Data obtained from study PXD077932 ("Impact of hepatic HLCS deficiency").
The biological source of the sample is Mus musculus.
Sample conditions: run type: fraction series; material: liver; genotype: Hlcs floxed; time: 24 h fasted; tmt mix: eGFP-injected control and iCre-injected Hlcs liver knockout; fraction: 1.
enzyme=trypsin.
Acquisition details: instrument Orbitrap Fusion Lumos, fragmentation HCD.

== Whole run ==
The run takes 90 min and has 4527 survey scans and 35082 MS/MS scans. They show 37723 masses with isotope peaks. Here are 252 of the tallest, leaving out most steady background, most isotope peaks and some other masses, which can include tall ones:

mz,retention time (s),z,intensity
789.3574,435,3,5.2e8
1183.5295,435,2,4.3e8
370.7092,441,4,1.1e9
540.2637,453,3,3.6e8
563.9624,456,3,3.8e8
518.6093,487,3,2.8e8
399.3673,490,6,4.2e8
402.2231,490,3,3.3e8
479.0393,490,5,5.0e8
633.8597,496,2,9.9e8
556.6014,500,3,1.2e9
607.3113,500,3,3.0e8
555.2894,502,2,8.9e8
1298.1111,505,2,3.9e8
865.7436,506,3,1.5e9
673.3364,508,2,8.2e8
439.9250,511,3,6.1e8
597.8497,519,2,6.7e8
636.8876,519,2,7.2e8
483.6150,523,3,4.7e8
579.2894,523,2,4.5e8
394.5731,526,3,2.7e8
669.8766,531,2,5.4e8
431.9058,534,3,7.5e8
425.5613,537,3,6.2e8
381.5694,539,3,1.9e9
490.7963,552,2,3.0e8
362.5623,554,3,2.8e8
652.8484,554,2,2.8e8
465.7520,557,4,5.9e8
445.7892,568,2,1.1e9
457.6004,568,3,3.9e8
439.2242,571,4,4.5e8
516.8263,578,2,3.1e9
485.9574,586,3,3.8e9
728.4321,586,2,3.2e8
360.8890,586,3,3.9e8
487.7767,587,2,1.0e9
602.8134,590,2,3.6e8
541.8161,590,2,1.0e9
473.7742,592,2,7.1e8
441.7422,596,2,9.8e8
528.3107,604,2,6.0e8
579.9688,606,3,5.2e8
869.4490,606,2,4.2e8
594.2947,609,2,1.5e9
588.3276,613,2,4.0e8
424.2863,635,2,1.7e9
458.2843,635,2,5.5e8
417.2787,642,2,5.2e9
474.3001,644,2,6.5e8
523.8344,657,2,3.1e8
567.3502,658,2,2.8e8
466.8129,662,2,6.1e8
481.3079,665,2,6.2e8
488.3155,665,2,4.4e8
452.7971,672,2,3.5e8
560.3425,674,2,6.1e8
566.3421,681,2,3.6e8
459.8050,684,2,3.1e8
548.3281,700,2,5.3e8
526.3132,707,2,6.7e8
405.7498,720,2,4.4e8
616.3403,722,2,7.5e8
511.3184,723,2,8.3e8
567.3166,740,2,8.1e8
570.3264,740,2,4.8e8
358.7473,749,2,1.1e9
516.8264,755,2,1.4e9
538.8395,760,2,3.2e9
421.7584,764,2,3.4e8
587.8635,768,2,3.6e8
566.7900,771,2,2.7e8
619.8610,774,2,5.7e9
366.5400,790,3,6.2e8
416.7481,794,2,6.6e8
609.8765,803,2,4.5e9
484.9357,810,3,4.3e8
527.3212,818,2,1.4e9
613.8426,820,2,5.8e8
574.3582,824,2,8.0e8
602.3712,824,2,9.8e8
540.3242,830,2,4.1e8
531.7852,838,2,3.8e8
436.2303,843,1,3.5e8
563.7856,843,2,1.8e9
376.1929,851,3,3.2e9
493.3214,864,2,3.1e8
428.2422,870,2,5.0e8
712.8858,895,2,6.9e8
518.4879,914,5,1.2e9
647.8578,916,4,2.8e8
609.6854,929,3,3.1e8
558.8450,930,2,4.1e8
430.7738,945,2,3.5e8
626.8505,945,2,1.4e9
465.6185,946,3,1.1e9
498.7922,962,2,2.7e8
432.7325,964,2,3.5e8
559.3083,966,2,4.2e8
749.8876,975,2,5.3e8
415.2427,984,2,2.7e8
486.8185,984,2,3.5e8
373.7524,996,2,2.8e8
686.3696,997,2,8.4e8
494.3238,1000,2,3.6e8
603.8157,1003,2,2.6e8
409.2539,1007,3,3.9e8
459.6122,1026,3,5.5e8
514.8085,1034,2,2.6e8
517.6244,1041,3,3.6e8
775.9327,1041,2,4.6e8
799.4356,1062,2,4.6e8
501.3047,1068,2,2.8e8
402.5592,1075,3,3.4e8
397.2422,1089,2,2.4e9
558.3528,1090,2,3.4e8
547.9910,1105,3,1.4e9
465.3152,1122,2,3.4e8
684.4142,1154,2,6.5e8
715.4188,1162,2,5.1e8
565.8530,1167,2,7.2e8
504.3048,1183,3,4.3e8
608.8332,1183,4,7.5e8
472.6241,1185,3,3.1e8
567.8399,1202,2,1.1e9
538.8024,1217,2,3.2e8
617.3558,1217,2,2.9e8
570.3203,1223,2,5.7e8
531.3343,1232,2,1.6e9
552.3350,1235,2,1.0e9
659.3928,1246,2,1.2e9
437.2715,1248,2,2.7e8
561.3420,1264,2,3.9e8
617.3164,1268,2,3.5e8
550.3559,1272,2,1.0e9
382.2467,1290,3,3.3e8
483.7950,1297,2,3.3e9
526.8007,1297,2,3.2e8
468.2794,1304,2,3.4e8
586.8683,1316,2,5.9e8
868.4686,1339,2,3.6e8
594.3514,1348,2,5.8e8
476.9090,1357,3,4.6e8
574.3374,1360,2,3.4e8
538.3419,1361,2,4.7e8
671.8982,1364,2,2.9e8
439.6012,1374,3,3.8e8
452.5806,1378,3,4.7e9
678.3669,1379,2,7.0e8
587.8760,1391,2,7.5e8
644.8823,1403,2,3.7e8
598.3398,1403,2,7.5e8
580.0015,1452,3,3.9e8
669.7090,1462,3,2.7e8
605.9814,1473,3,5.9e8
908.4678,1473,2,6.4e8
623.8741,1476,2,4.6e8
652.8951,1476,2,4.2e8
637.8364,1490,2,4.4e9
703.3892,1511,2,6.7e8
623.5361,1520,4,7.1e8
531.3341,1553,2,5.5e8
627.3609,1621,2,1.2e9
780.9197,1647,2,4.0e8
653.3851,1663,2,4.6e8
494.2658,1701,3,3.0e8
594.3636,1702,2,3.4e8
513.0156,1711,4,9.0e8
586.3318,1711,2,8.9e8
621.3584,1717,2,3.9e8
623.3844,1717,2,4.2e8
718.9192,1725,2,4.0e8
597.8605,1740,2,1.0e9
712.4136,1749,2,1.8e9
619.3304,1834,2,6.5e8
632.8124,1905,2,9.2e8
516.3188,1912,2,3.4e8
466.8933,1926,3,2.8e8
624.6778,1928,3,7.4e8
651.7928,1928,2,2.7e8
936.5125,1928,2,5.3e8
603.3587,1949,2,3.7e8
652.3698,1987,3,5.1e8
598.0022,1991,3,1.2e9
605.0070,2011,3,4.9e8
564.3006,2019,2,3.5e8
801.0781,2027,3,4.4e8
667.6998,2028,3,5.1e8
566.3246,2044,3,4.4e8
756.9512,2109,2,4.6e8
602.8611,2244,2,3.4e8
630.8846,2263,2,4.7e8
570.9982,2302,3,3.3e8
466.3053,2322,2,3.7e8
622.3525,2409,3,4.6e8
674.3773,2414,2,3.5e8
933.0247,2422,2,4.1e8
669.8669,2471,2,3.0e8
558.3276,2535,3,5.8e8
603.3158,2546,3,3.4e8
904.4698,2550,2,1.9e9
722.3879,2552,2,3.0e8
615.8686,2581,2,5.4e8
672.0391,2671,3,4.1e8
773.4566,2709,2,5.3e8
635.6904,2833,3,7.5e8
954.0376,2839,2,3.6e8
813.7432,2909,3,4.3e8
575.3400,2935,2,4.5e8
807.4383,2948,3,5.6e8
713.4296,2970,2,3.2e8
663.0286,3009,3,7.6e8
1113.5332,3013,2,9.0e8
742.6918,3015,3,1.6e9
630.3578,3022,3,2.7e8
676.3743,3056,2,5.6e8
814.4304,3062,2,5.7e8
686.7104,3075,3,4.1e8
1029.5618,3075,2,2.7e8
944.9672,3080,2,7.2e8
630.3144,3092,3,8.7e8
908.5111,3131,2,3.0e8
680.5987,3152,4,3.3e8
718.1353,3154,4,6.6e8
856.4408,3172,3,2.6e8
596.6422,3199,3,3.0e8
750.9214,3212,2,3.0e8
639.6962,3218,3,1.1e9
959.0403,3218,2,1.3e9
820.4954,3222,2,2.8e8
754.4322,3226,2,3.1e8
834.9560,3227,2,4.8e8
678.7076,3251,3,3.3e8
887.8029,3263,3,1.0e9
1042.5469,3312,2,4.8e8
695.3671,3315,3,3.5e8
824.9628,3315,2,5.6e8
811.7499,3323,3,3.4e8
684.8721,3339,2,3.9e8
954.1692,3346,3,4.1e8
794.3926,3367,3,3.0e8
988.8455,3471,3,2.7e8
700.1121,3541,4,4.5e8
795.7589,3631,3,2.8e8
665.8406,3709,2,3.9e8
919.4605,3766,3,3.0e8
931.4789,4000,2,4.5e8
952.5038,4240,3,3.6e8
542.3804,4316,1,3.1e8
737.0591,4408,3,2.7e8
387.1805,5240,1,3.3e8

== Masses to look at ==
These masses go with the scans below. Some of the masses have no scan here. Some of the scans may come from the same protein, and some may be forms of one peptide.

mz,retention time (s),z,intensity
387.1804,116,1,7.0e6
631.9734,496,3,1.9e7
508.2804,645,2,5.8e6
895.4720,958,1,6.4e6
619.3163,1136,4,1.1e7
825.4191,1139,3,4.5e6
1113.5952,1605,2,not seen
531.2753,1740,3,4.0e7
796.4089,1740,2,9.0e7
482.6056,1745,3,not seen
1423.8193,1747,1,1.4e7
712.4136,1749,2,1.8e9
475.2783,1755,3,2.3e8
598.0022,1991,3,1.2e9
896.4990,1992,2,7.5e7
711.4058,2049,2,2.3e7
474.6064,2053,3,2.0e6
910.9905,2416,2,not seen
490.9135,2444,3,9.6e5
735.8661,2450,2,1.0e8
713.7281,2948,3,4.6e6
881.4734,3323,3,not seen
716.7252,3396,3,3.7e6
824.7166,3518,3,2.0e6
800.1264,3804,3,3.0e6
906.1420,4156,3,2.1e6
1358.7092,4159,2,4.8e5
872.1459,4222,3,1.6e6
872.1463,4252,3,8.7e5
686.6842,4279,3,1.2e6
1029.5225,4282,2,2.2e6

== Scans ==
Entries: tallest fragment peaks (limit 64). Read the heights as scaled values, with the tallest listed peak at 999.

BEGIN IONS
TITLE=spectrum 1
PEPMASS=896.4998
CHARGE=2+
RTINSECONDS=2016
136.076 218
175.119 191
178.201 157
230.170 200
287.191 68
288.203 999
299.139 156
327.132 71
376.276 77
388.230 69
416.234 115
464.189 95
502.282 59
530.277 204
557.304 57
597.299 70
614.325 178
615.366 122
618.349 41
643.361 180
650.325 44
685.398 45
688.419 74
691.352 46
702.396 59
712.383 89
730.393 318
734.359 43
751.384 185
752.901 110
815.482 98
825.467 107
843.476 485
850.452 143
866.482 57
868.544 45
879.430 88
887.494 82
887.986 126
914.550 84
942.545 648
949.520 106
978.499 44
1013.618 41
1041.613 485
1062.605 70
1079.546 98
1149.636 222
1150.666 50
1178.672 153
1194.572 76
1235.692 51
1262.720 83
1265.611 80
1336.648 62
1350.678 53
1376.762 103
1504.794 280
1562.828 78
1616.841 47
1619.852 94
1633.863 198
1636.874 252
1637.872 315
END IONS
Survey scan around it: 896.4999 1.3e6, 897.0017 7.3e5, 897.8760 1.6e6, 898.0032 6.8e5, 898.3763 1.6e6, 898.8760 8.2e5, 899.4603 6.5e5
Sequence: [TMT6plex]-GENLSLVVHGPGDIR - 99%
From: Sorbitol dehydrogenase (Sord, Q64442)
Peak identities:
175.119  y1+ +R
288.203  y2+ +I
557.304  y5+ +PGD
614.325  y6+ +G
751.384  y7+ +H
850.452  y8+ +V
949.520  y9+ +V
1062.605  y10+ +L
1149.636  y11+ +S
1262.720  y12+ +L
1376.762  y13+ +N
287.191  b1+ +[TMT6plex]-G
416.234  b2+ +E
530.277  b3+ +N
643.361  b4+ +L
730.393  b5+ +S
843.476  b6+ +L
942.545  b7+ +V
1041.613  b8+ +V
1178.672  b9+ +H
1235.692  b10+ +G
618.349  b10++
1504.794  b13+ +PGD
752.901  b13++
597.299  y6-NH3+
734.359  y7-NH3+
712.383  b5-H2O+
825.467  b6-H2O+
502.282  a3+
615.366  a4+
702.396  a5+
815.482  a6+
914.550  a7+
1013.618  a8+
887.494  parent-H2O++
887.986  parent-NH3++
327.132  GPGD internal
230.170  tag ion

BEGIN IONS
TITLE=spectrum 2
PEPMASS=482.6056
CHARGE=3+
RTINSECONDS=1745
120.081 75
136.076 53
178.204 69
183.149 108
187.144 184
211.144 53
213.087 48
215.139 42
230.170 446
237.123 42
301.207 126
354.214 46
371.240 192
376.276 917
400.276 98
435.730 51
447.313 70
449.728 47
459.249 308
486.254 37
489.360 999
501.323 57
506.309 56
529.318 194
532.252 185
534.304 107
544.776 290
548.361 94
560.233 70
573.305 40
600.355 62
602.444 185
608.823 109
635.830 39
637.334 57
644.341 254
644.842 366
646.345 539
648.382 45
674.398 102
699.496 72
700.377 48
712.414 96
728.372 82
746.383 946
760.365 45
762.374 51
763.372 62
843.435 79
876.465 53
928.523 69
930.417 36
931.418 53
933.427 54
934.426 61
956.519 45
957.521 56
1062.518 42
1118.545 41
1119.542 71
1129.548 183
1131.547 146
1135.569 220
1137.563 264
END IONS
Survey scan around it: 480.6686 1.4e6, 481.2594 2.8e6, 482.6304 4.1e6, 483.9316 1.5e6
Sequence: [TMT6plex]-AVEAFETAK[TMT6plex] and a sodium ion in place of a proton (+21.982 Da), position not fixed by the fragments - 90%
From: Sorbitol dehydrogenase (Sord, Q64442)
Peak identities:
376.276  y1+ +K[TMT6plex]
447.313  y2+ +A
548.361  y3+ +T
459.249  y6++ +AFE[Cation:Na]
573.305  y8++ +VE
301.207  b1+ +[TMT6plex]-A
400.276  b2+ +V
529.318  b3+ +E
600.355  b4+ +A
501.323  a3+
120.081  imm F
230.170  tag ion

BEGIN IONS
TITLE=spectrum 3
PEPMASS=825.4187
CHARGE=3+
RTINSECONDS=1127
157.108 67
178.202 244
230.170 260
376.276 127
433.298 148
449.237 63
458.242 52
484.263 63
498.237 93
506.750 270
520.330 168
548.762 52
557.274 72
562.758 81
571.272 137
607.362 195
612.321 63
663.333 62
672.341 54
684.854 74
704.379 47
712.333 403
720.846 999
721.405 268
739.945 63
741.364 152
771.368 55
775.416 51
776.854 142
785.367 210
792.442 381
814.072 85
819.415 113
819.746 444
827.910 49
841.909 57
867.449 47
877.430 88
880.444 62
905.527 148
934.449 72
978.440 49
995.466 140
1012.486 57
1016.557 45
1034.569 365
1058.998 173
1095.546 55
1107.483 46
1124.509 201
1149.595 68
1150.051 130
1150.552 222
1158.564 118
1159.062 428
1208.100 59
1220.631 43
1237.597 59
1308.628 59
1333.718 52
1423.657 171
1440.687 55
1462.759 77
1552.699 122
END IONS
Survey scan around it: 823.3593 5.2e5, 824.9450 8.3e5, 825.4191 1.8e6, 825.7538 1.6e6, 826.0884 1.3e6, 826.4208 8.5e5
Sequence: RQAQQERDELADEIANSSGK[TMT6plex] - 99%
From: Myosin-9 (Myh9, Q8VDD5)
Peak identities:
376.276  y1+ +K[TMT6plex]
433.298  y2+ +G
520.330  y3+ +S
607.362  y4+ +S
721.405  y5+ +N
792.442  y6+ +A
905.527  y7+ +I
1034.569  y8+ +E
1149.595  y9+ +D
1220.631  y10+ +A
1333.718  y11+ +L
1462.759  y12+ +E
867.449  y14++ +RD
1095.546  y18++
484.263  b4+
612.321  b5+ +Q
741.364  b6+ +E
449.237  b7++ +R
1012.486  b8+ +D
506.750  b8++
571.272  b9++ +E
663.333  b11++ +LA
1440.687  b12+ +D
720.846  b12++
785.367  b13++ +E
841.909  b14++ +I
877.430  b15++ +A
934.449  b16++ +N
704.379  y5-NH3+
775.416  y6-NH3+
1016.557  y8-H2O+
880.444  b7-NH3+
995.466  b8-NH3+
498.237  b8-NH3++
1124.509  b9-NH3+
562.758  b9-NH3++
1237.597  b10-NH3+
1308.628  b11-NH3+
1423.657  b12-NH3+
712.333  b12-NH3++
1552.699  b13-NH3+
776.854  b13-NH3++
819.415  parent-H2O+++
819.746  parent-NH3+++
230.170  tag ion

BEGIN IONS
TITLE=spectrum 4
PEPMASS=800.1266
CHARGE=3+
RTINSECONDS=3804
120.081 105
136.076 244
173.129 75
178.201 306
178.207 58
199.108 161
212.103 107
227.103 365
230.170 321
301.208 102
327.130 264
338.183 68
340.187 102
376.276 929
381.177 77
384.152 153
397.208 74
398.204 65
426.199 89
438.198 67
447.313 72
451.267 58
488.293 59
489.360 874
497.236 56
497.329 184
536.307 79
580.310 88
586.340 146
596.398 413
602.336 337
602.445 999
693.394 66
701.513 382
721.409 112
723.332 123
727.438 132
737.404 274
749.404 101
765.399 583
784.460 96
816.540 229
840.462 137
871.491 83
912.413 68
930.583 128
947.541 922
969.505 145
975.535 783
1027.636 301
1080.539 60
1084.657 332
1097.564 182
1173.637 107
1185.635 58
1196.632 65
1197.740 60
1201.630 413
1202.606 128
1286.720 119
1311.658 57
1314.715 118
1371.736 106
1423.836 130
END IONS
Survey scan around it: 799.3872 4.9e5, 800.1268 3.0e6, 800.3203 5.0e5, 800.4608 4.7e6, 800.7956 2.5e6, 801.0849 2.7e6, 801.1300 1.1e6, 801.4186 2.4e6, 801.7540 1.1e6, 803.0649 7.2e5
Sequence: no confident match

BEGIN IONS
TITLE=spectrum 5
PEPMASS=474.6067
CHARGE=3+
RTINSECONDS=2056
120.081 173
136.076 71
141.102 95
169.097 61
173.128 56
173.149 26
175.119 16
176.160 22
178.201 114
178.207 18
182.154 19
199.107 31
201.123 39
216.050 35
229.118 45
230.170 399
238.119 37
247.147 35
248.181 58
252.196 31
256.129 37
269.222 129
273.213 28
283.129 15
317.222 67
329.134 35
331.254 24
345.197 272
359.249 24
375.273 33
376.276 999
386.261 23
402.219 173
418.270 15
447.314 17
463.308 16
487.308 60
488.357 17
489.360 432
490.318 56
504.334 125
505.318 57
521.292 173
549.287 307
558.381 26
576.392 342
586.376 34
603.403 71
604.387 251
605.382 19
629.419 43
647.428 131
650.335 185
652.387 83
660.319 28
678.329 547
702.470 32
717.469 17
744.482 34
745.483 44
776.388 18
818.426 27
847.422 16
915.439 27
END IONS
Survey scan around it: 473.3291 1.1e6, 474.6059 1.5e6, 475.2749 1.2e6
Sequence: [TMT6plex]-N[Deamidated]GFEPASLK[TMT6plex] - 99%
From: Myosin-9 (Myh9, Q8VDD5)
Peak identities:
376.276  y1+ +K[TMT6plex]
489.360  y2+ +L
576.392  y3+ +S
647.428  y4+ +A
744.482  y5+ +P
345.197  b1+ +[TMT6plex]-N[Deamidated]
402.219  b2+ +G
549.287  b3+ +F
678.329  b4+ +E
359.249  y1-NH3+
558.381  y3-H2O+
629.419  y4-H2O+
660.319  b4-H2O+
915.439  b7-H2O+
521.292  a3+
650.335  a4+
141.102  PA-CO internal
169.097  PA internal
173.128  SL-CO internal
201.123  SL internal
238.119  PAS-H2O internal
256.129  PAS internal
120.081  imm F
230.170  tag ion

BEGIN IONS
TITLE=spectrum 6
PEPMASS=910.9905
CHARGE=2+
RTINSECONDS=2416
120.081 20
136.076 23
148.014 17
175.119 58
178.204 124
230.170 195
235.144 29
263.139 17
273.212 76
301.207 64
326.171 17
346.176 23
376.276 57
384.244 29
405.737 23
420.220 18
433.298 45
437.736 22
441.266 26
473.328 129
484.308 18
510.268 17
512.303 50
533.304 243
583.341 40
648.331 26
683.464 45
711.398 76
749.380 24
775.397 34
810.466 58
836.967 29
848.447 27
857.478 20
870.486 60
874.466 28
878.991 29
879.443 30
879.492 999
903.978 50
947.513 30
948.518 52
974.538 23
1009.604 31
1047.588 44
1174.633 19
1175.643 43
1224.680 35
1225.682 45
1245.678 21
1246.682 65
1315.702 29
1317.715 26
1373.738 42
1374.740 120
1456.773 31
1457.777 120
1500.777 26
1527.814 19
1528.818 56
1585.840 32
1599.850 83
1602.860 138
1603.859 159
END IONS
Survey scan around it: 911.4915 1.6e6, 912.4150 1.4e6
Sequence: [TMT6plex]-AM[Oxidation]GAAQVVVTDLSASR - 99%
From: Sorbitol dehydrogenase (Sord, Q64442)
Peak identities:
175.119  y1+ +R
420.220  y4+ +SAS
533.304  y5+ +L
648.331  y6+ +D
749.380  y7+ +T
848.447  y8+ +V
947.513  y9+ +V
1174.633  y11+ +QV
1245.678  y12+ +A
1373.738  y14+ +GA
301.207  b1+ +[TMT6plex]-A
775.397  b6+
874.466  b7+ +V
1456.773  y15-CH4SO+
384.244  b2-CH4SO+
441.266  b3-CH4SO+
512.303  b4-CH4SO+
583.341  b5-CH4SO+
711.398  b6-CH4SO+
810.466  b7-CH4SO+
1224.680  b11-CH4SO+
273.212  a1+
878.991  parent-CH4SO++
230.170  tag ion
1225.682  b11-CH4SO+ isotope

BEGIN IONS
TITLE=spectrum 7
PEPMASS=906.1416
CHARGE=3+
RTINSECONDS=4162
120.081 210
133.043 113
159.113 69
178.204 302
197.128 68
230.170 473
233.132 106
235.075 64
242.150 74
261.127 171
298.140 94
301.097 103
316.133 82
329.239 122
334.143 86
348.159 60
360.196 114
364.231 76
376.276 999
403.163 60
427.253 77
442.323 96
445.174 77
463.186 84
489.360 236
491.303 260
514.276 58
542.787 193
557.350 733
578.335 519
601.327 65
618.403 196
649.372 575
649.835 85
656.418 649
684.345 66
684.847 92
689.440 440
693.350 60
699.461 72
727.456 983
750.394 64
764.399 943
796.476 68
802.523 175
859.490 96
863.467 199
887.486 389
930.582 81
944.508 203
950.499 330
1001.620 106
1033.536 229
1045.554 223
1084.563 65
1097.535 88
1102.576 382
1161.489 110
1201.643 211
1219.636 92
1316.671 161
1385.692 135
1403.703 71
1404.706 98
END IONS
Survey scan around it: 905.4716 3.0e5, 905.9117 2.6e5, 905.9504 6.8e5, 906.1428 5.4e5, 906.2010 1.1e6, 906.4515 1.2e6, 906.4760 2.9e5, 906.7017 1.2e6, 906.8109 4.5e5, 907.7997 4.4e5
Sequence: LEGDSTDLSDQIAELQAQIAELK[TMT6plex] - 90%
From: Myosin-9 (Myh9, Q8VDD5)
Peak identities:
376.276  y1+ +K[TMT6plex]
489.360  y2+ +L
618.403  y3+ +E
689.440  y4+ +A
802.523  y5+ +I
930.582  y6+ +Q
1001.620  y7+ +A
1161.489  b11+
230.170  tag ion

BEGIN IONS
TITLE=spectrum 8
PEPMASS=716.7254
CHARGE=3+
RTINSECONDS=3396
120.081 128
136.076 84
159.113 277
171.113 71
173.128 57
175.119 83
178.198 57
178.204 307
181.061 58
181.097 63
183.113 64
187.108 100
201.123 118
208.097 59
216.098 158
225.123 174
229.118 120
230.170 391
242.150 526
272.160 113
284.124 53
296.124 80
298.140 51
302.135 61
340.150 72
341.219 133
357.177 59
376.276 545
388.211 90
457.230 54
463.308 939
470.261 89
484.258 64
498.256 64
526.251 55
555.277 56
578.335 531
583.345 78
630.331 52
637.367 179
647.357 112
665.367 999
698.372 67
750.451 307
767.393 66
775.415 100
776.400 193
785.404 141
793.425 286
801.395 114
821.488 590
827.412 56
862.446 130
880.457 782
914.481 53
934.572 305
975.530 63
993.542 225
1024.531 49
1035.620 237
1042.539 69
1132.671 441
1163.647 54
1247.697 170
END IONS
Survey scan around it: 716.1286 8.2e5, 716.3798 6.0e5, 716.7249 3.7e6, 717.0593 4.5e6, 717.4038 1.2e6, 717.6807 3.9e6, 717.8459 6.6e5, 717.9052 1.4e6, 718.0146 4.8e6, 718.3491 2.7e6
Sequence: LQVELDSVTGLLSQSDSK[TMT6plex] - 99%
From: Myosin-9 (Myh9, Q8VDD5)
Peak identities:
376.276  y1+ +K[TMT6plex]
463.308  y2+ +S
578.335  y3+ +D
665.367  y4+ +S
793.425  y5+ +Q
880.457  y6+ +S
993.542  y7+ +L
1163.647  y9+ +GL
242.150  b2+ +LQ
341.219  b3+ +V
470.261  b4+ +E
583.345  b5+ +L
698.372  b6+ +D
785.404  b7+ +S
1042.539  b10+ +VTG
647.357  y4-H2O+
775.415  y5-H2O+
776.400  y5-NH3+
388.211  y5-H2O++
862.446  y6-H2O+
975.530  y7-H2O+
225.123  b2-NH3+
767.393  b7-H2O+
1024.531  b10-H2O+
159.113  SV-CO internal
171.113  GL internal
173.128  VT-CO internal
183.113  VT-H2O internal
187.108  SV internal
201.123  VT internal
216.098  SQ internal
229.118  VE internal
272.160  TGL internal
284.124  DSV-H2O internal
302.135  DSV internal
357.177  QVE internal
457.230  VELD internal
230.170  tag ion

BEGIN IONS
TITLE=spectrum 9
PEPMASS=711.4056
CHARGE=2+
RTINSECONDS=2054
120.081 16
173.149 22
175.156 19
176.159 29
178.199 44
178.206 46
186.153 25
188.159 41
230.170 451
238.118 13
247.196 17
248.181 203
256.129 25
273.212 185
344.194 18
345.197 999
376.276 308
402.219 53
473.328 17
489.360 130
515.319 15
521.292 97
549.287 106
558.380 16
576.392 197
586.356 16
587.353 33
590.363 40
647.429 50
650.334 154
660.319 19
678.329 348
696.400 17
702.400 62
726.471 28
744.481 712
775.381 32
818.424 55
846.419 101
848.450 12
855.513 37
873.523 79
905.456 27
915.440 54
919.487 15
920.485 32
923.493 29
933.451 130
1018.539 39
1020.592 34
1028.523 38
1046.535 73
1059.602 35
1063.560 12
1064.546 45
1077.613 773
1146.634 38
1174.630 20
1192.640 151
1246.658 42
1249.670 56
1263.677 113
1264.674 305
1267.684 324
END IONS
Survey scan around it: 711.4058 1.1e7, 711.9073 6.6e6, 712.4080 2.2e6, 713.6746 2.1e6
The same neutral mass as scan 5, at another charge and at about the same time. Recurring here: that scan's b2+, b3+, b4+, y1+, y2+, y3+, y4+ and y5+.
Sequence: [TMT6plex]-N[Deamidated]GFEPASLK[TMT6plex] - 99%
From: Myosin-9 (Myh9, Q8VDD5)
Peak identities:
376.276  y1+ +K[TMT6plex]
489.360  y2+ +L
576.392  y3+ +S
647.429  y4+ +A
744.481  y5+ +P
873.523  y6+ +E
1020.592  y7+ +F
1077.613  y8+ +G
345.197  b1+ +[TMT6plex]-N[Deamidated]
402.219  b2+ +G
549.287  b3+ +F
678.329  b4+ +E
775.381  b5+ +P
846.419  b6+ +A
933.451  b7+ +S
1046.535  b8+ +L
558.380  y3-H2O+
726.471  y5-H2O+
855.513  y6-H2O+
1059.602  y8-H2O+
660.319  b4-H2O+
915.440  b7-H2O+
1028.523  b8-H2O+
521.292  a3+
650.334  a4+
818.424  a6+
905.456  a7+
1018.539  a8+
702.400  parent-H2O++
238.118  PAS-H2O internal
256.129  PAS internal
120.081  imm F
230.170  tag ion

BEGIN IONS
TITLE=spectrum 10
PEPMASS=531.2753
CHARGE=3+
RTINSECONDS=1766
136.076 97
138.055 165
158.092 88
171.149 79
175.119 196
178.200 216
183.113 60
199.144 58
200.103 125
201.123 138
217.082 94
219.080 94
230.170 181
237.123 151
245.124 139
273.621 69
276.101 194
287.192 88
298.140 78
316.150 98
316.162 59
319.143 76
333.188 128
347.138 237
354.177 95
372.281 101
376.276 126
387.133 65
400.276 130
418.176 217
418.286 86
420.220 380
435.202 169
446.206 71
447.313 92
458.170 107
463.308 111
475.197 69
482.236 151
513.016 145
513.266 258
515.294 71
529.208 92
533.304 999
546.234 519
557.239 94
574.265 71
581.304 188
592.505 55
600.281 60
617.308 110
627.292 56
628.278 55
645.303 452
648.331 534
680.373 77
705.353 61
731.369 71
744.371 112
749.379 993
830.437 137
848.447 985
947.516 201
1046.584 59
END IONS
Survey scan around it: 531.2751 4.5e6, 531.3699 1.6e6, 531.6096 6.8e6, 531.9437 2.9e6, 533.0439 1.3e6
Compared with scan 6, this peptide measures about 229.16 Da lighter. Shared peaks include scan 6's y1+, y4+, y5+, y6+, y7+, y8+ and y9+. Moved by the same mass: scan 6's b6+ to 546.234, b7+ to 645.303.
Sequence: AM[Oxidation]GAAQVVVTDLSASR - 99%
From: Sorbitol dehydrogenase (Sord, Q64442)
Peak identities:
175.119  y1+ +R
333.188  y3+ +AS
420.220  y4+ +S
533.304  y5+ +L
648.331  y6+ +D
749.379  y7+ +T
848.447  y8+ +V
947.516  y9+ +V
1046.584  y10+ +V
219.080  b2+ +AM[Oxidation]
276.101  b3+ +G
347.138  b4+ +A
418.176  b5+ +A
546.234  b6+ +Q
645.303  b7+ +V
744.371  b8+ +V
158.092  y1-NH3+
245.124  y2-NH3+
316.162  y3-NH3+
515.294  y5-H2O+
731.369  y7-H2O+
830.437  y8-H2O+
354.177  b5-CH4SO+
482.236  b6-CH4SO+
529.208  b6-NH3+
581.304  b7-CH4SO+
627.292  b7-H2O+
628.278  b7-NH3+
680.373  b8-CH4SO+
319.143  a4+
617.308  a7+
171.149  VV-CO internal
183.113  VT-H2O internal
199.144  VV internal
200.103  AQ internal
201.123  VT internal
217.082  TD internal
298.140  VTD-H2O internal
316.150  VTD internal

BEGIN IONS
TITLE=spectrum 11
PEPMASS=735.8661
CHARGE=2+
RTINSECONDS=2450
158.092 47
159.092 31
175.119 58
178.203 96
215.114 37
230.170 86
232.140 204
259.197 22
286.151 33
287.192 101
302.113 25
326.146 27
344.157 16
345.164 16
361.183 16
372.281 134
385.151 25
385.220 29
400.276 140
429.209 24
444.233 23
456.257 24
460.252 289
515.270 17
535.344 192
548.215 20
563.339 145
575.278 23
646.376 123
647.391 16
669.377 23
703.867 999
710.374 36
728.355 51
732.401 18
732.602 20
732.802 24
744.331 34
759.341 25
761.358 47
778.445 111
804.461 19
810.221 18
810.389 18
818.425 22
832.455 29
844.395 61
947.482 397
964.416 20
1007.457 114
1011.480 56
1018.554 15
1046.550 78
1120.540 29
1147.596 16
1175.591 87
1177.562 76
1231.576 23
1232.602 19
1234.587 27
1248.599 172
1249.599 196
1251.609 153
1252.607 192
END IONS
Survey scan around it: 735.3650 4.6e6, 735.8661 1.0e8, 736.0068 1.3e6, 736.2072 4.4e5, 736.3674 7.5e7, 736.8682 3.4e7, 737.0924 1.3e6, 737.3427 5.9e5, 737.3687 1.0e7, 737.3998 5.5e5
Sequence: [TMT6plex]-GIYM[Oxidation]WDVEGR - 99%
From: Ornithine aminotransferase, mitochondrial (Oat, P29758)
Peak identities:
175.119  y1+ +R
232.140  y2+ +G
361.183  y3+ +E
460.252  y4+ +V
575.278  y5+ +D
761.358  y6+ +W
287.192  b1+ +[TMT6plex]-G
400.276  b2+ +I
563.339  b3+ +Y
710.374  b4+ +M[Oxidation]
1011.480  b6+ +WD
158.092  y1-NH3+
215.114  y2-NH3+
344.157  y3-NH3+
744.331  y6-NH3+
844.395  y7-CH4SO+
1007.457  y8-CH4SO+
1120.540  y9-CH4SO+
646.376  b4-CH4SO+
832.455  b5-CH4SO+
947.482  b6-CH4SO+
1046.550  b7-CH4SO+
1175.591  b8-CH4SO+
259.197  a1+
372.281  a2+
535.344  a3+
703.867  parent-CH4SO++
548.215  M[Oxidation]WDV internal
159.092  imm W
230.170  tag ion

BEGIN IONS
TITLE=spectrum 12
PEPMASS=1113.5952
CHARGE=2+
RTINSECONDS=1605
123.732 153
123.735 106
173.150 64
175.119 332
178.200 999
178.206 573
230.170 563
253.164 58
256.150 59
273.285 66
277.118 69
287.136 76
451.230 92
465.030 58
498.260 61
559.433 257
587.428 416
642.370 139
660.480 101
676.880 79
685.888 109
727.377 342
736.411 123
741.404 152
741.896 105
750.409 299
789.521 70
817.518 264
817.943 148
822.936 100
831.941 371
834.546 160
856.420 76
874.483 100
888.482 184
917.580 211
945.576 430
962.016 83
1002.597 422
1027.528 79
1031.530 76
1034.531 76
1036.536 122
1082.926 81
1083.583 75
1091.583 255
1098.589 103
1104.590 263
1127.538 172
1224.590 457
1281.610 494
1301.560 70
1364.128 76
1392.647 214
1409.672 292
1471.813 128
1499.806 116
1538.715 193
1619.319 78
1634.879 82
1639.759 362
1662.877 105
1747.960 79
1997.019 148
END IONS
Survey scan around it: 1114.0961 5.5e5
Sequence: [TMT6plex]-K[TMT6plex]TEQGPPSSEYIFER - 99%
From: Ornithine aminotransferase, mitochondrial (Oat, P29758)
Peak identities:
175.119  y1+ +R
451.230  y3+ +FE
727.377  y5+ +YI
856.420  y6+ +E
1127.538  y9+ +PSS
1224.590  y10+ +P
1281.610  y11+ +G
1409.672  y12+ +Q
1538.715  y13+ +E
1639.759  y14+ +T
587.428  b1+ +[TMT6plex]-K[TMT6plex]
817.518  b3+ +TE
945.576  b4+ +Q
1002.597  b5+ +G
642.370  b8++ +PPS
685.888  b9++ +S
1499.806  b10+ +E
750.409  b10++
1662.877  b11+ +Y
831.941  b11++
888.482  b12++ +I
962.016  b13++ +F
287.136  y2-NH3+
1392.647  y12-NH3+
676.880  b9-H2O++
741.404  b10-H2O++
741.896  b10-NH3++
822.936  b11-H2O++
559.433  a1+
660.480  a2+
789.521  a3+
917.580  a4+
1471.813  a10+
1634.879  a11+
1104.590  parent-H2O++
277.118  FE internal
230.170  tag ion

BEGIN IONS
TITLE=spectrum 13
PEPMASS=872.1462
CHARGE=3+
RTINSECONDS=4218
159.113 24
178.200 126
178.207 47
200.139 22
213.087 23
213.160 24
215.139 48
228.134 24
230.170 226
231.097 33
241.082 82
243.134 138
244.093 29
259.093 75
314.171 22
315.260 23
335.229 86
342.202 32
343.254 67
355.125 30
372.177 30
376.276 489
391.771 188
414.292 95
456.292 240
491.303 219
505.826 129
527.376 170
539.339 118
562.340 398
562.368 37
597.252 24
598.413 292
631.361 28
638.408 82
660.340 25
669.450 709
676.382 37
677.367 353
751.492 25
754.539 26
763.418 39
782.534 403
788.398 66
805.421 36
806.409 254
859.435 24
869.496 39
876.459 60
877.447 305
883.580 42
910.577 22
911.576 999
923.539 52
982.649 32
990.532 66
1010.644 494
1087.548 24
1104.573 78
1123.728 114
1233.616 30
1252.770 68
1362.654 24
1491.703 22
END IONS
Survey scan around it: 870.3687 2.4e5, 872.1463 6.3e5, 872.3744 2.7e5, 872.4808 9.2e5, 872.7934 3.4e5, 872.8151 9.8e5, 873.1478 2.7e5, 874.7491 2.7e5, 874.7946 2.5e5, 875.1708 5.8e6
Sequence: [TMT6plex]-IAIAALEVLEEENLAEN[Deamidated]ADK[TMT6plex] - 99%
From: Ornithine aminotransferase, mitochondrial (Oat, P29758)
Peak identities:
376.276  y1+ +K[TMT6plex]
491.303  y2+ +D
562.340  y3+ +A
677.367  y4+ +N[Deamidated]
806.409  y5+ +E
877.447  y6+ +A
990.532  y7+ +L
1104.573  y8+ +N
1233.616  y9+ +E
1362.654  y10+ +E
1491.703  y11+ +E
343.254  b1+ +[TMT6plex]-I
414.292  b2+ +A
527.376  b3+ +I
598.413  b4+ +A
669.450  b5+ +A
782.534  b6+ +L
911.576  b7+ +E
1010.644  b8+ +V
1123.728  b9+ +L
1252.770  b10+ +E
660.340  y4-NH3+
788.398  y5-H2O+
859.435  y6-H2O+
1087.548  y8-NH3+
315.260  a1+
754.539  a6+
883.580  a7+
982.649  a8+
200.139  NL-CO internal
213.160  VL internal
215.139  LE-CO internal
228.134  NL internal
231.097  EE-CO internal
241.082  EE-H2O internal
243.134  LE internal
244.093  EN internal
259.093  EE internal
314.171  ALE internal
342.202  LEV internal
372.177  LEE internal
230.170  tag ion

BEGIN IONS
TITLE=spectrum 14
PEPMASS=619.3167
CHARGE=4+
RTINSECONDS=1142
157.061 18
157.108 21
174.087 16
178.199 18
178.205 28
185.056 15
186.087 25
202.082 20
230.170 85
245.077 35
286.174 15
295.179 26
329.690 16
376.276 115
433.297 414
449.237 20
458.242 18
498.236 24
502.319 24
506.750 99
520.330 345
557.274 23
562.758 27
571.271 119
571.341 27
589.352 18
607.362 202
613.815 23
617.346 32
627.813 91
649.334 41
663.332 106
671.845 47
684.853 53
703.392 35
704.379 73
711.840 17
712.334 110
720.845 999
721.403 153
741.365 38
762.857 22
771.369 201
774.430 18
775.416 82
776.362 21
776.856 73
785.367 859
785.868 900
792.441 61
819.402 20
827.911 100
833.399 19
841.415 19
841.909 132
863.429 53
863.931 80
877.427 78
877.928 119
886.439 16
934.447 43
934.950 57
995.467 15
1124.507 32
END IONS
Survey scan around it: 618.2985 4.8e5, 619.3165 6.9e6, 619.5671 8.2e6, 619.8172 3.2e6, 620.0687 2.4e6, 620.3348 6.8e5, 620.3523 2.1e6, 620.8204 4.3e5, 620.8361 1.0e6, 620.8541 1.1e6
Same neutral mass as scan 3, at another charge and at about the same time. Shared peaks include scan 3's b15++, b16++, y1+, y2+, y3+, y4+, y5+ and y6+.
Sequence: RQAQQERDELADEIANSSGK[TMT6plex] - 99%
From: Myosin-9 (Myh9, Q8VDD5)
Peak identities:
376.276  y1+ +K[TMT6plex]
433.297  y2+ +G
520.330  y3+ +S
607.362  y4+ +S
721.403  y5+ +N
792.441  y6+ +A
741.365  b6+
449.237  b7++ +R
506.750  b8++ +D
571.271  b9++ +E
627.813  b10++ +L
663.332  b11++ +A
720.845  b12++ +D
785.367  b13++ +E
841.909  b14++ +I
877.427  b15++ +A
934.447  b16++ +N
502.319  y3-H2O+
589.352  y4-H2O+
295.179  y4-H2O++
703.392  y5-H2O+
704.379  y5-NH3+
774.430  y6-H2O+
775.416  y6-NH3+
995.467  b8-NH3+
498.236  b8-NH3++
1124.507  b9-NH3+
562.758  b9-NH3++
711.840  b12-H2O++
712.334  b12-NH3++
776.362  b13-H2O++
776.856  b13-NH3++
833.399  b14-NH3++
174.087  NS-CO internal
186.087  AN internal
202.082  NS internal
245.077  DE internal
230.170  tag ion
785.868  b13++ isotope
877.928  b15++ isotope
934.950  b16++ isotope

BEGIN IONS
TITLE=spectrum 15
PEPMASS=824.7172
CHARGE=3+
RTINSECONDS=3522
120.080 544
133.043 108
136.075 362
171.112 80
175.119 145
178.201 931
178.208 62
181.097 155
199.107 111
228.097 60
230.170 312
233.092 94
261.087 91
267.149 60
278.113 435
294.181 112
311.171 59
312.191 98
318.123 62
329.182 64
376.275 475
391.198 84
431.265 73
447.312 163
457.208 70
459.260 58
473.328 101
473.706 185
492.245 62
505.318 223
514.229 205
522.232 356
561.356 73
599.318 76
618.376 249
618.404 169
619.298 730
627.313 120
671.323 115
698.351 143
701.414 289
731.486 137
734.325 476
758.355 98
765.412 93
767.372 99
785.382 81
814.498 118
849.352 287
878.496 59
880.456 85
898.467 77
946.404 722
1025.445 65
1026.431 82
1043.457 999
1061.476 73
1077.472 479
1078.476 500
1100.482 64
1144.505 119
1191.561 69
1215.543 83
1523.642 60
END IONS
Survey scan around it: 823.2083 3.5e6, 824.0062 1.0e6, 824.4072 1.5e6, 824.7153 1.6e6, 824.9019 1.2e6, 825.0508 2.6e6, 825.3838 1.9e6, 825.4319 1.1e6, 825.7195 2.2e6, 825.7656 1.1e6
Sequence: YNLTPTIFFC[Carbamidomethyl]ATPPDDGNLC[Carbamidomethyl]R - 99%
From: Sorbitol dehydrogenase (Sord, Q64442)
Peak identities:
175.119  y1+ +R
619.298  y5+
734.325  y6+ +D
849.352  y7+ +D
946.404  y8+ +P
473.706  y8++
1043.457  y9+ +P
522.232  y9++
1144.505  y10+ +T
1215.543  y11+ +A
278.113  b2+ +YN
391.198  b3+ +L
492.245  b4+ +T
318.123  y2-NH3+
1025.445  y9-H2O+
1026.431  y9-NH3+
261.087  b2-NH3+
171.112  TP-CO internal
181.097  TP-H2O internal
199.107  TP internal
294.181  LTP-H2O internal
311.171  NLT-H2O internal
312.191  LTP internal
329.182  NLT internal
459.260  PTIF internal
120.080  imm F
133.043  imm C(cam)
136.075  imm Y

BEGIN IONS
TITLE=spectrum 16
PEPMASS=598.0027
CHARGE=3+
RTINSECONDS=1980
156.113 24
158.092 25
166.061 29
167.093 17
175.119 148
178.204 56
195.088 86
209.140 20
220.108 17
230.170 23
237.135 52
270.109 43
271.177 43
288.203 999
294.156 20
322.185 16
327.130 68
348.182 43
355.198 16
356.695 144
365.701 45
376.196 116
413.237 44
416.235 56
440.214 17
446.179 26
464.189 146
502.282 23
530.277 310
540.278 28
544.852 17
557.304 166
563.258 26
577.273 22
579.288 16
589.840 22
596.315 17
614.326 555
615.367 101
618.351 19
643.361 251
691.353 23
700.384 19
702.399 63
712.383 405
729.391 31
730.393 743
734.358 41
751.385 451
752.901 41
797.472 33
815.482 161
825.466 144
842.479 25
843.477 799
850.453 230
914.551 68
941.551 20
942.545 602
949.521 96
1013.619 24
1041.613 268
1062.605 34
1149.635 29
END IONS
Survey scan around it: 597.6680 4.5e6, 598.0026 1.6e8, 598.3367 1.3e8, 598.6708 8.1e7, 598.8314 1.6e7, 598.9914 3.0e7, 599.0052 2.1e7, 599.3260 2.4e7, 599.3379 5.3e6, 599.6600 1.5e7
Same neutral mass as scan 1, at another charge. The peaks in common include scan 1's y2+, y5+, y6+, y7+, y8+, y9+, y10+ and y11+.
Sequence: [TMT6plex]-GENLSLVVHGPGDIR - 99%
From: Sorbitol dehydrogenase (Sord, Q64442)
Peak identities:
175.119  y1+ +R
288.203  y2+ +I
557.304  y5+ +PGD
614.326  y6+ +G
751.385  y7+ +H
376.196  y7++
850.453  y8+ +V
949.521  y9+ +V
1062.605  y10+ +L
1149.635  y11+ +S
416.235  b2+ +[TMT6plex]-GE
530.277  b3+ +N
643.361  b4+ +L
730.393  b5+ +S
843.477  b6+ +L
942.545  b7+ +V
1041.613  b8+ +V
589.840  b9++ +H
618.351  b10++ +G
752.901  b13++ +PGD
158.092  y1-NH3+
271.177  y2-NH3+
540.278  y5-NH3+
596.315  y6-H2O+
734.358  y7-NH3+
712.383  b5-H2O+
825.466  b6-H2O+
502.282  a3+
615.367  a4+
702.399  a5+
815.482  a6+
914.551  a7+
1013.619  a8+
167.093  HG-CO internal
195.088  HG internal
209.140  VH-CO internal
237.135  VH internal
270.109  PGD internal
294.156  VHG internal
327.130  GPGD internal
230.170  tag ion

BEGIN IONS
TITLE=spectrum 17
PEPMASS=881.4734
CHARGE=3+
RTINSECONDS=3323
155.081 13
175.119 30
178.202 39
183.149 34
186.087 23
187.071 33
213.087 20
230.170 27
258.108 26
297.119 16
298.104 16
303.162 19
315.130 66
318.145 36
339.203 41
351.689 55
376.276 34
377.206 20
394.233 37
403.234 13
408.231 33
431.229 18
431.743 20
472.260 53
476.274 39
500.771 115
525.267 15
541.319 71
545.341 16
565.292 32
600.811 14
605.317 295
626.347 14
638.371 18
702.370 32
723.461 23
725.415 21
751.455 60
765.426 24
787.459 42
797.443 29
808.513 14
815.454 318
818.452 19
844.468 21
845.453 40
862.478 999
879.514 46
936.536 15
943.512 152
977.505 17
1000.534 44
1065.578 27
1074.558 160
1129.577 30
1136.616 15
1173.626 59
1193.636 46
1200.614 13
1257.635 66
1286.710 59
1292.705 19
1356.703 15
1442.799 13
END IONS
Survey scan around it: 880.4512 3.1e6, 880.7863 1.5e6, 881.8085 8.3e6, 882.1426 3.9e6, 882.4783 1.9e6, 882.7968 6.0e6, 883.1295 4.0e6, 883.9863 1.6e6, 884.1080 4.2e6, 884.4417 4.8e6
Sequence: [TMT6plex]-M[Oxidation]VEPIQGEAGVIVPDPGYLTGVR - 99%
From: Ornithine aminotransferase, mitochondrial (Oat, P29758)
Peak identities:
175.119  y1+ +R
545.341  y5+
765.426  y7+ +GY
862.478  y8+ +P
431.743  y8++
977.505  y9+ +D
1074.558  y10+ +P
1173.626  y11+ +V
1286.710  y12+ +I
1442.799  y14+ +GV
377.206  b1+ +[TMT6plex]-M[Oxidation]
476.274  b2+ +V
605.317  b3+ +E
702.370  b4+ +P
815.454  b5+ +I
943.512  b6+ +Q
1000.534  b7+ +G
1129.577  b8+ +E
1200.614  b9+ +A
1257.635  b10+ +G
1356.703  b11+ +V
844.468  y8-H2O+
845.453  y8-NH3+
541.319  b3-CH4SO+
638.371  b4-CH4SO+
751.455  b5-CH4SO+
797.443  b5-H2O+
879.514  b6-CH4SO+
936.536  b7-CH4SO+
1065.578  b8-CH4SO+
1136.616  b9-CH4SO+
1193.636  b10-CH4SO+
1292.705  b11-CH4SO+
787.459  a5+
155.081  PG internal
186.087  QG internal
187.071  GE internal
213.087  PD internal
258.108  GEA internal
297.119  QGE-H2O internal
315.130  QGE internal
318.145  PGY internal
339.203  PIQ internal
431.229  PGYL internal
525.267  PIQGE internal
230.170  tag ion

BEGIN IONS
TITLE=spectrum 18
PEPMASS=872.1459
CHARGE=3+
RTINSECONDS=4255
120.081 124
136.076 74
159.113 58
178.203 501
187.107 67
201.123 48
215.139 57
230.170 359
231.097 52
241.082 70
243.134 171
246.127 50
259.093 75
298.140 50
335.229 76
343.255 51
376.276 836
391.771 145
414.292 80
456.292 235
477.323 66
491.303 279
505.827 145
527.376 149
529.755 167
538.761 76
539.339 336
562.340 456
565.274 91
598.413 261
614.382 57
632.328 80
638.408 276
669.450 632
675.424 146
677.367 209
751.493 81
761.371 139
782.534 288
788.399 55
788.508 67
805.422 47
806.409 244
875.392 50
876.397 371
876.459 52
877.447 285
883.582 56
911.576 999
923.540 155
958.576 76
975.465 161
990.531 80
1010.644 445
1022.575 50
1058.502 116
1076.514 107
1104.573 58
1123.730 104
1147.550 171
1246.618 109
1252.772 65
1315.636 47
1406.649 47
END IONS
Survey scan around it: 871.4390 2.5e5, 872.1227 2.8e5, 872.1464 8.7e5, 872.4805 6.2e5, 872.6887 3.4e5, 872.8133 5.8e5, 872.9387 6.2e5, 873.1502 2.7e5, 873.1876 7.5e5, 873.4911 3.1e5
The same precursor as scan 13. Shared peaks include that scan's y1+, y2+, y3+, y4+, y5+, y6+, y7+ and y8+.
Sequence: [TMT6plex]-IAIAALEVLEEENLAEN[Deamidated]ADK[TMT6plex] - 99%
From: Ornithine aminotransferase, mitochondrial (Oat, P29758)
Peak identities:
376.276  y1+ +K[TMT6plex]
491.303  y2+ +D
562.340  y3+ +A
677.367  y4+ +N[Deamidated]
806.409  y5+ +E
877.447  y6+ +A
990.531  y7+ +L
1104.573  y8+ +N
343.255  b1+ +[TMT6plex]-I
414.292  b2+ +A
527.376  b3+ +I
598.413  b4+ +A
669.450  b5+ +A
782.534  b6+ +L
911.576  b7+ +E
1010.644  b8+ +V
1123.730  b9+ +L
1252.772  b10+ +E
788.399  y5-H2O+
883.582  a7+
215.139  LE-CO internal
231.097  EE-CO internal
241.082  EE-H2O internal
243.134  LE internal
259.093  EE internal
230.170  tag ion

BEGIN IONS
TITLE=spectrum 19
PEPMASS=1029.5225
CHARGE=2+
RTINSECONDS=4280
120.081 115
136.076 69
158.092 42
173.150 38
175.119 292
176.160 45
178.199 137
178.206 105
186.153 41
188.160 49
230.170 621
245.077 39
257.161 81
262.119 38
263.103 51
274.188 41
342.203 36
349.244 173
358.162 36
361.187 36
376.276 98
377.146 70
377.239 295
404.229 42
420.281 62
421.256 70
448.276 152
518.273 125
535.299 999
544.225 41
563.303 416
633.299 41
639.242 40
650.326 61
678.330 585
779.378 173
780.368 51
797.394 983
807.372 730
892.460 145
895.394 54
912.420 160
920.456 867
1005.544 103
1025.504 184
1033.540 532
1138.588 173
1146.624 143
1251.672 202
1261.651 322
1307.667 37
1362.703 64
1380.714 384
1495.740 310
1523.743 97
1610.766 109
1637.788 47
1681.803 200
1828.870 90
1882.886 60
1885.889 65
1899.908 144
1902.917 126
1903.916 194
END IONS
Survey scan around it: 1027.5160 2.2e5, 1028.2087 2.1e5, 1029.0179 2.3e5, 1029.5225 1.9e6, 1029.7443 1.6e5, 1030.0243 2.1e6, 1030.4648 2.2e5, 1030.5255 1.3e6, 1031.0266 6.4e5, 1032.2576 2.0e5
Sequence: [TMT6plex]-FADDELIIDFDNFVR - 99%
From: Calpain-2 catalytic subunit (Capn2, O08529)
Peak identities:
175.119  y1+ +R
274.188  y2+ +V
421.256  y3+ +F
535.299  y4+ +N
650.326  y5+ +D
797.394  y6+ +F
912.420  y7+ +D
1025.504  y8+ +I
1138.588  y9+ +I
1251.672  y10+ +L
1380.714  y11+ +E
1495.740  y12+ +D
1610.766  y13+ +D
1681.803  y14+ +A
377.239  b1+ +[TMT6plex]-F
448.276  b2+ +A
563.303  b3+ +D
678.330  b4+ +D
807.372  b5+ +E
920.456  b6+ +L
1033.540  b7+ +I
1146.624  b8+ +I
1261.651  b9+ +D
1523.743  b11+ +FD
1637.788  b12+ +N
158.092  y1-NH3+
257.161  y2-NH3+
404.229  y3-NH3+
518.273  y4-NH3+
633.299  y5-NH3+
779.378  y6-H2O+
780.368  y6-NH3+
895.394  y7-NH3+
1362.703  y11-H2O+
349.244  a1+
420.281  a2+
892.460  a6+
1005.544  a7+
245.077  DE internal
262.119  NF internal
263.103  DF internal
342.203  IID internal
358.162  DEL internal
361.187  NFV internal
377.146  FDN internal
120.081  imm F
230.170  tag ion

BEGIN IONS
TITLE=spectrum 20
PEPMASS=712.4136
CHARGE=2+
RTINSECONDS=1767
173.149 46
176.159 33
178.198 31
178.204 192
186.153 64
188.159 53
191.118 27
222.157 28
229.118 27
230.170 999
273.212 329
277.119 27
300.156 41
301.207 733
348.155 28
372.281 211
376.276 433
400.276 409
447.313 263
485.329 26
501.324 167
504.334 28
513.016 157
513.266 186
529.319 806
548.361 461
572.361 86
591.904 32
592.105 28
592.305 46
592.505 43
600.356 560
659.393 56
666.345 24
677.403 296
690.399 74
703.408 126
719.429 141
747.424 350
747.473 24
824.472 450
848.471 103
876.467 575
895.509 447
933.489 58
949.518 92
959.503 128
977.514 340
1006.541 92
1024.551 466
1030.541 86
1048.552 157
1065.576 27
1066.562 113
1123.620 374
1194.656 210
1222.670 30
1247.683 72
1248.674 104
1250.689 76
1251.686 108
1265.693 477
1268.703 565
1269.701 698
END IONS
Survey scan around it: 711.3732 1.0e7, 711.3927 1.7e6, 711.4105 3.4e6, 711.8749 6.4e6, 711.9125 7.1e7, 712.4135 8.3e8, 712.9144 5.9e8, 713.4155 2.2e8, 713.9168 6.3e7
Relative to scan 2, the neutral mass is about 21.98 Da lighter. Shared peaks include scan 2's b1+, b2+, b3+, b4+, y1+, y2+ and y3+.
Sequence: [TMT6plex]-AVEAFETAK[TMT6plex] - 99%
From: Sorbitol dehydrogenase (Sord, Q64442)
Peak identities:
376.276  y1+ +K[TMT6plex]
447.313  y2+ +A
548.361  y3+ +T
677.403  y4+ +E
824.472  y5+ +F
895.509  y6+ +A
1024.551  y7+ +E
1123.620  y8+ +V
301.207  b1+ +[TMT6plex]-A
400.276  b2+ +V
529.319  b3+ +E
600.356  b4+ +A
747.424  b5+ +F
876.467  b6+ +E
977.514  b7+ +T
1048.552  b8+ +A
659.393  y4-H2O+
1006.541  y7-H2O+
959.503  b7-H2O+
1030.541  b8-H2O+
273.212  a1+
372.281  a2+
501.324  a3+
572.361  a4+
719.429  a5+
848.471  a6+
949.518  a7+
703.408  parent-H2O++
229.118  VE internal
277.119  FE internal
300.156  VEA internal
348.155  EAF internal
230.170  tag ion

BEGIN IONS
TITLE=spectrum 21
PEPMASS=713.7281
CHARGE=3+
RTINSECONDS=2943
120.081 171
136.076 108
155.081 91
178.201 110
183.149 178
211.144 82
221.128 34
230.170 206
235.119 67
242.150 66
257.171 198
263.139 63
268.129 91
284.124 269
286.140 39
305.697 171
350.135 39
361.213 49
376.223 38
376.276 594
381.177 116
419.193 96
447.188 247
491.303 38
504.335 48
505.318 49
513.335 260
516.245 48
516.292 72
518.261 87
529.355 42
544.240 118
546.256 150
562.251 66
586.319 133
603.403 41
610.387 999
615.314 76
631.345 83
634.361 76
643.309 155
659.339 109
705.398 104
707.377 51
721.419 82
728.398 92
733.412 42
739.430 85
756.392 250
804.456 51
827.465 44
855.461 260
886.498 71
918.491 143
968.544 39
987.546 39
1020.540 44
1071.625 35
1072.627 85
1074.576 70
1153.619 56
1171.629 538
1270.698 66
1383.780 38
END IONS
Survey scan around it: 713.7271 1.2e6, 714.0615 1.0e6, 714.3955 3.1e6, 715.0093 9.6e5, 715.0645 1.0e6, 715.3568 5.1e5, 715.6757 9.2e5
Sequence: LPPGEYVLVPSTFEPHK[TMT6plex] - 99%
From: Calpain-2 catalytic subunit (Capn2, O08529)
Peak identities:
376.276  y1+ +K[TMT6plex]
513.335  y2+ +H
257.171  y2++
610.387  y3+ +P
305.697  y3++
739.430  y4+ +E
886.498  y5+ +F
987.546  y6+ +T
1074.576  y7+ +S
1171.629  y8+ +P
586.319  y8++
1270.698  y9+ +V
1383.780  y10+ +L
211.144  b2+ +LP
756.392  b7+
968.544  b9+ +LV
721.419  y4-H2O+
361.213  y4-H2O++
1153.619  y8-H2O+
733.412  y11-NH3++
183.149  a2+
728.398  a7+
155.081  PG internal
235.119  PH internal
263.139  YV internal
268.129  PST-H2O internal
284.124  PGE internal
286.140  PST internal
350.135  GEY internal
376.223  YVL internal
381.177  PPGE internal
447.188  PGEY internal
544.240  PPGEY internal
546.256  PGEYV internal
562.251  PSTFE internal
643.309  PPGEYV internal
659.339  PGEYVL internal
120.081  imm F
136.076  imm Y
230.170  tag ion

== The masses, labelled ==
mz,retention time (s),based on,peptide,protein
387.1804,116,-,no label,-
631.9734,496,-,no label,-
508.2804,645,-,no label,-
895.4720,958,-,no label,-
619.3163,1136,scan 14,RQAQQERDELADEIANSSGK[TMT6plex],Myh9
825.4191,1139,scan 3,RQAQQERDELADEIANSSGK[TMT6plex],Myh9
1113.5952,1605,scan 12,[TMT6plex]-K[TMT6plex]TEQGPPSSEYIFER,Oat
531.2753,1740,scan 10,AM[Oxidation]GAAQVVVTDLSASR,Sord
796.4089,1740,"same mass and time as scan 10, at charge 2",AM[Oxidation]GAAQVVVTDLSASR,Sord
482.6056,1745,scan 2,[TMT6plex]-AVEAFETAK[TMT6plex] + a sodium ion in place of a proton (+21.982 Da) (site open),Sord
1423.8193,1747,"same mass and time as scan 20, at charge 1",[TMT6plex]-AVEAFETAK[TMT6plex],Sord
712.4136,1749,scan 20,[TMT6plex]-AVEAFETAK[TMT6plex],Sord
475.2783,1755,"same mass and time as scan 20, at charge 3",[TMT6plex]-AVEAFETAK[TMT6plex],Sord
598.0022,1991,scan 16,[TMT6plex]-GENLSLVVHGPGDIR,Sord
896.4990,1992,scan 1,[TMT6plex]-GENLSLVVHGPGDIR,Sord
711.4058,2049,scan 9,[TMT6plex]-N[Deamidated]GFEPASLK[TMT6plex],Myh9
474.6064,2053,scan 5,[TMT6plex]-N[Deamidated]GFEPASLK[TMT6plex],Myh9
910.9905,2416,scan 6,[TMT6plex]-AM[Oxidation]GAAQVVVTDLSASR,Sord
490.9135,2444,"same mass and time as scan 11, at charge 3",[TMT6plex]-GIYM[Oxidation]WDVEGR,Oat
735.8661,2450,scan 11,[TMT6plex]-GIYM[Oxidation]WDVEGR,Oat
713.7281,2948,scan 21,LPPGEYVLVPSTFEPHK[TMT6plex],Capn2
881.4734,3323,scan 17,[TMT6plex]-M[Oxidation]VEPIQGEAGVIVPDPGYLTGVR,Oat
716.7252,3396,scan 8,LQVELDSVTGLLSQSDSK[TMT6plex],Myh9
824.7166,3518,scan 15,YNLTPTIFFC[Carbamidomethyl]ATPPDDGNLC[Carbamidomethyl]R,Sord
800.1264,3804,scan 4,no label,-
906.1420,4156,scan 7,LEGDSTDLSDQIAELQAQIAELK[TMT6plex],Myh9
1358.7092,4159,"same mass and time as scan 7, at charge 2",LEGDSTDLSDQIAELQAQIAELK[TMT6plex],Myh9
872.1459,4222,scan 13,[TMT6plex]-IAIAALEVLEEENLAEN[Deamidated]ADK[TMT6plex],Oat
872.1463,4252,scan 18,[TMT6plex]-IAIAALEVLEEENLAEN[Deamidated]ADK[TMT6plex],Oat
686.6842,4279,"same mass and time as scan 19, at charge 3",[TMT6plex]-FADDELIIDFDNFVR,Capn2
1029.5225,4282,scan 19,[TMT6plex]-FADDELIIDFDNFVR,Capn2

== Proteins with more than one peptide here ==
- Scans 1, 2, 6, 10, 15, 16 and 20: 4 peptides of Sorbitol dehydrogenase (Sord, Q64442). These scans cover residues 7-21, 111-131, 194-209 and 331-339 of its 357 residues.
- Scans 3, 5, 7, 8, 9 and 14: 4 peptides of Myosin-9 (Myh9, Q8VDD5). These scans cover residues 39-47, 1053-1075, 1278-1295 and 1697-1716 of its 1960 residues.
- Scans 11, 12, 13, 17 and 18: 4 peptides of Ornithine aminotransferase, mitochondrial (Oat, P29758). These scans cover residues 32-46, 67-76, 228-250 and 332-351 of its 439 residues.
- Scans 19 and 21: 2 peptides of Calpain-2 catalytic subunit (Capn2, O08529). These scans cover residues 477-493 and 650-664 of its 700 residues.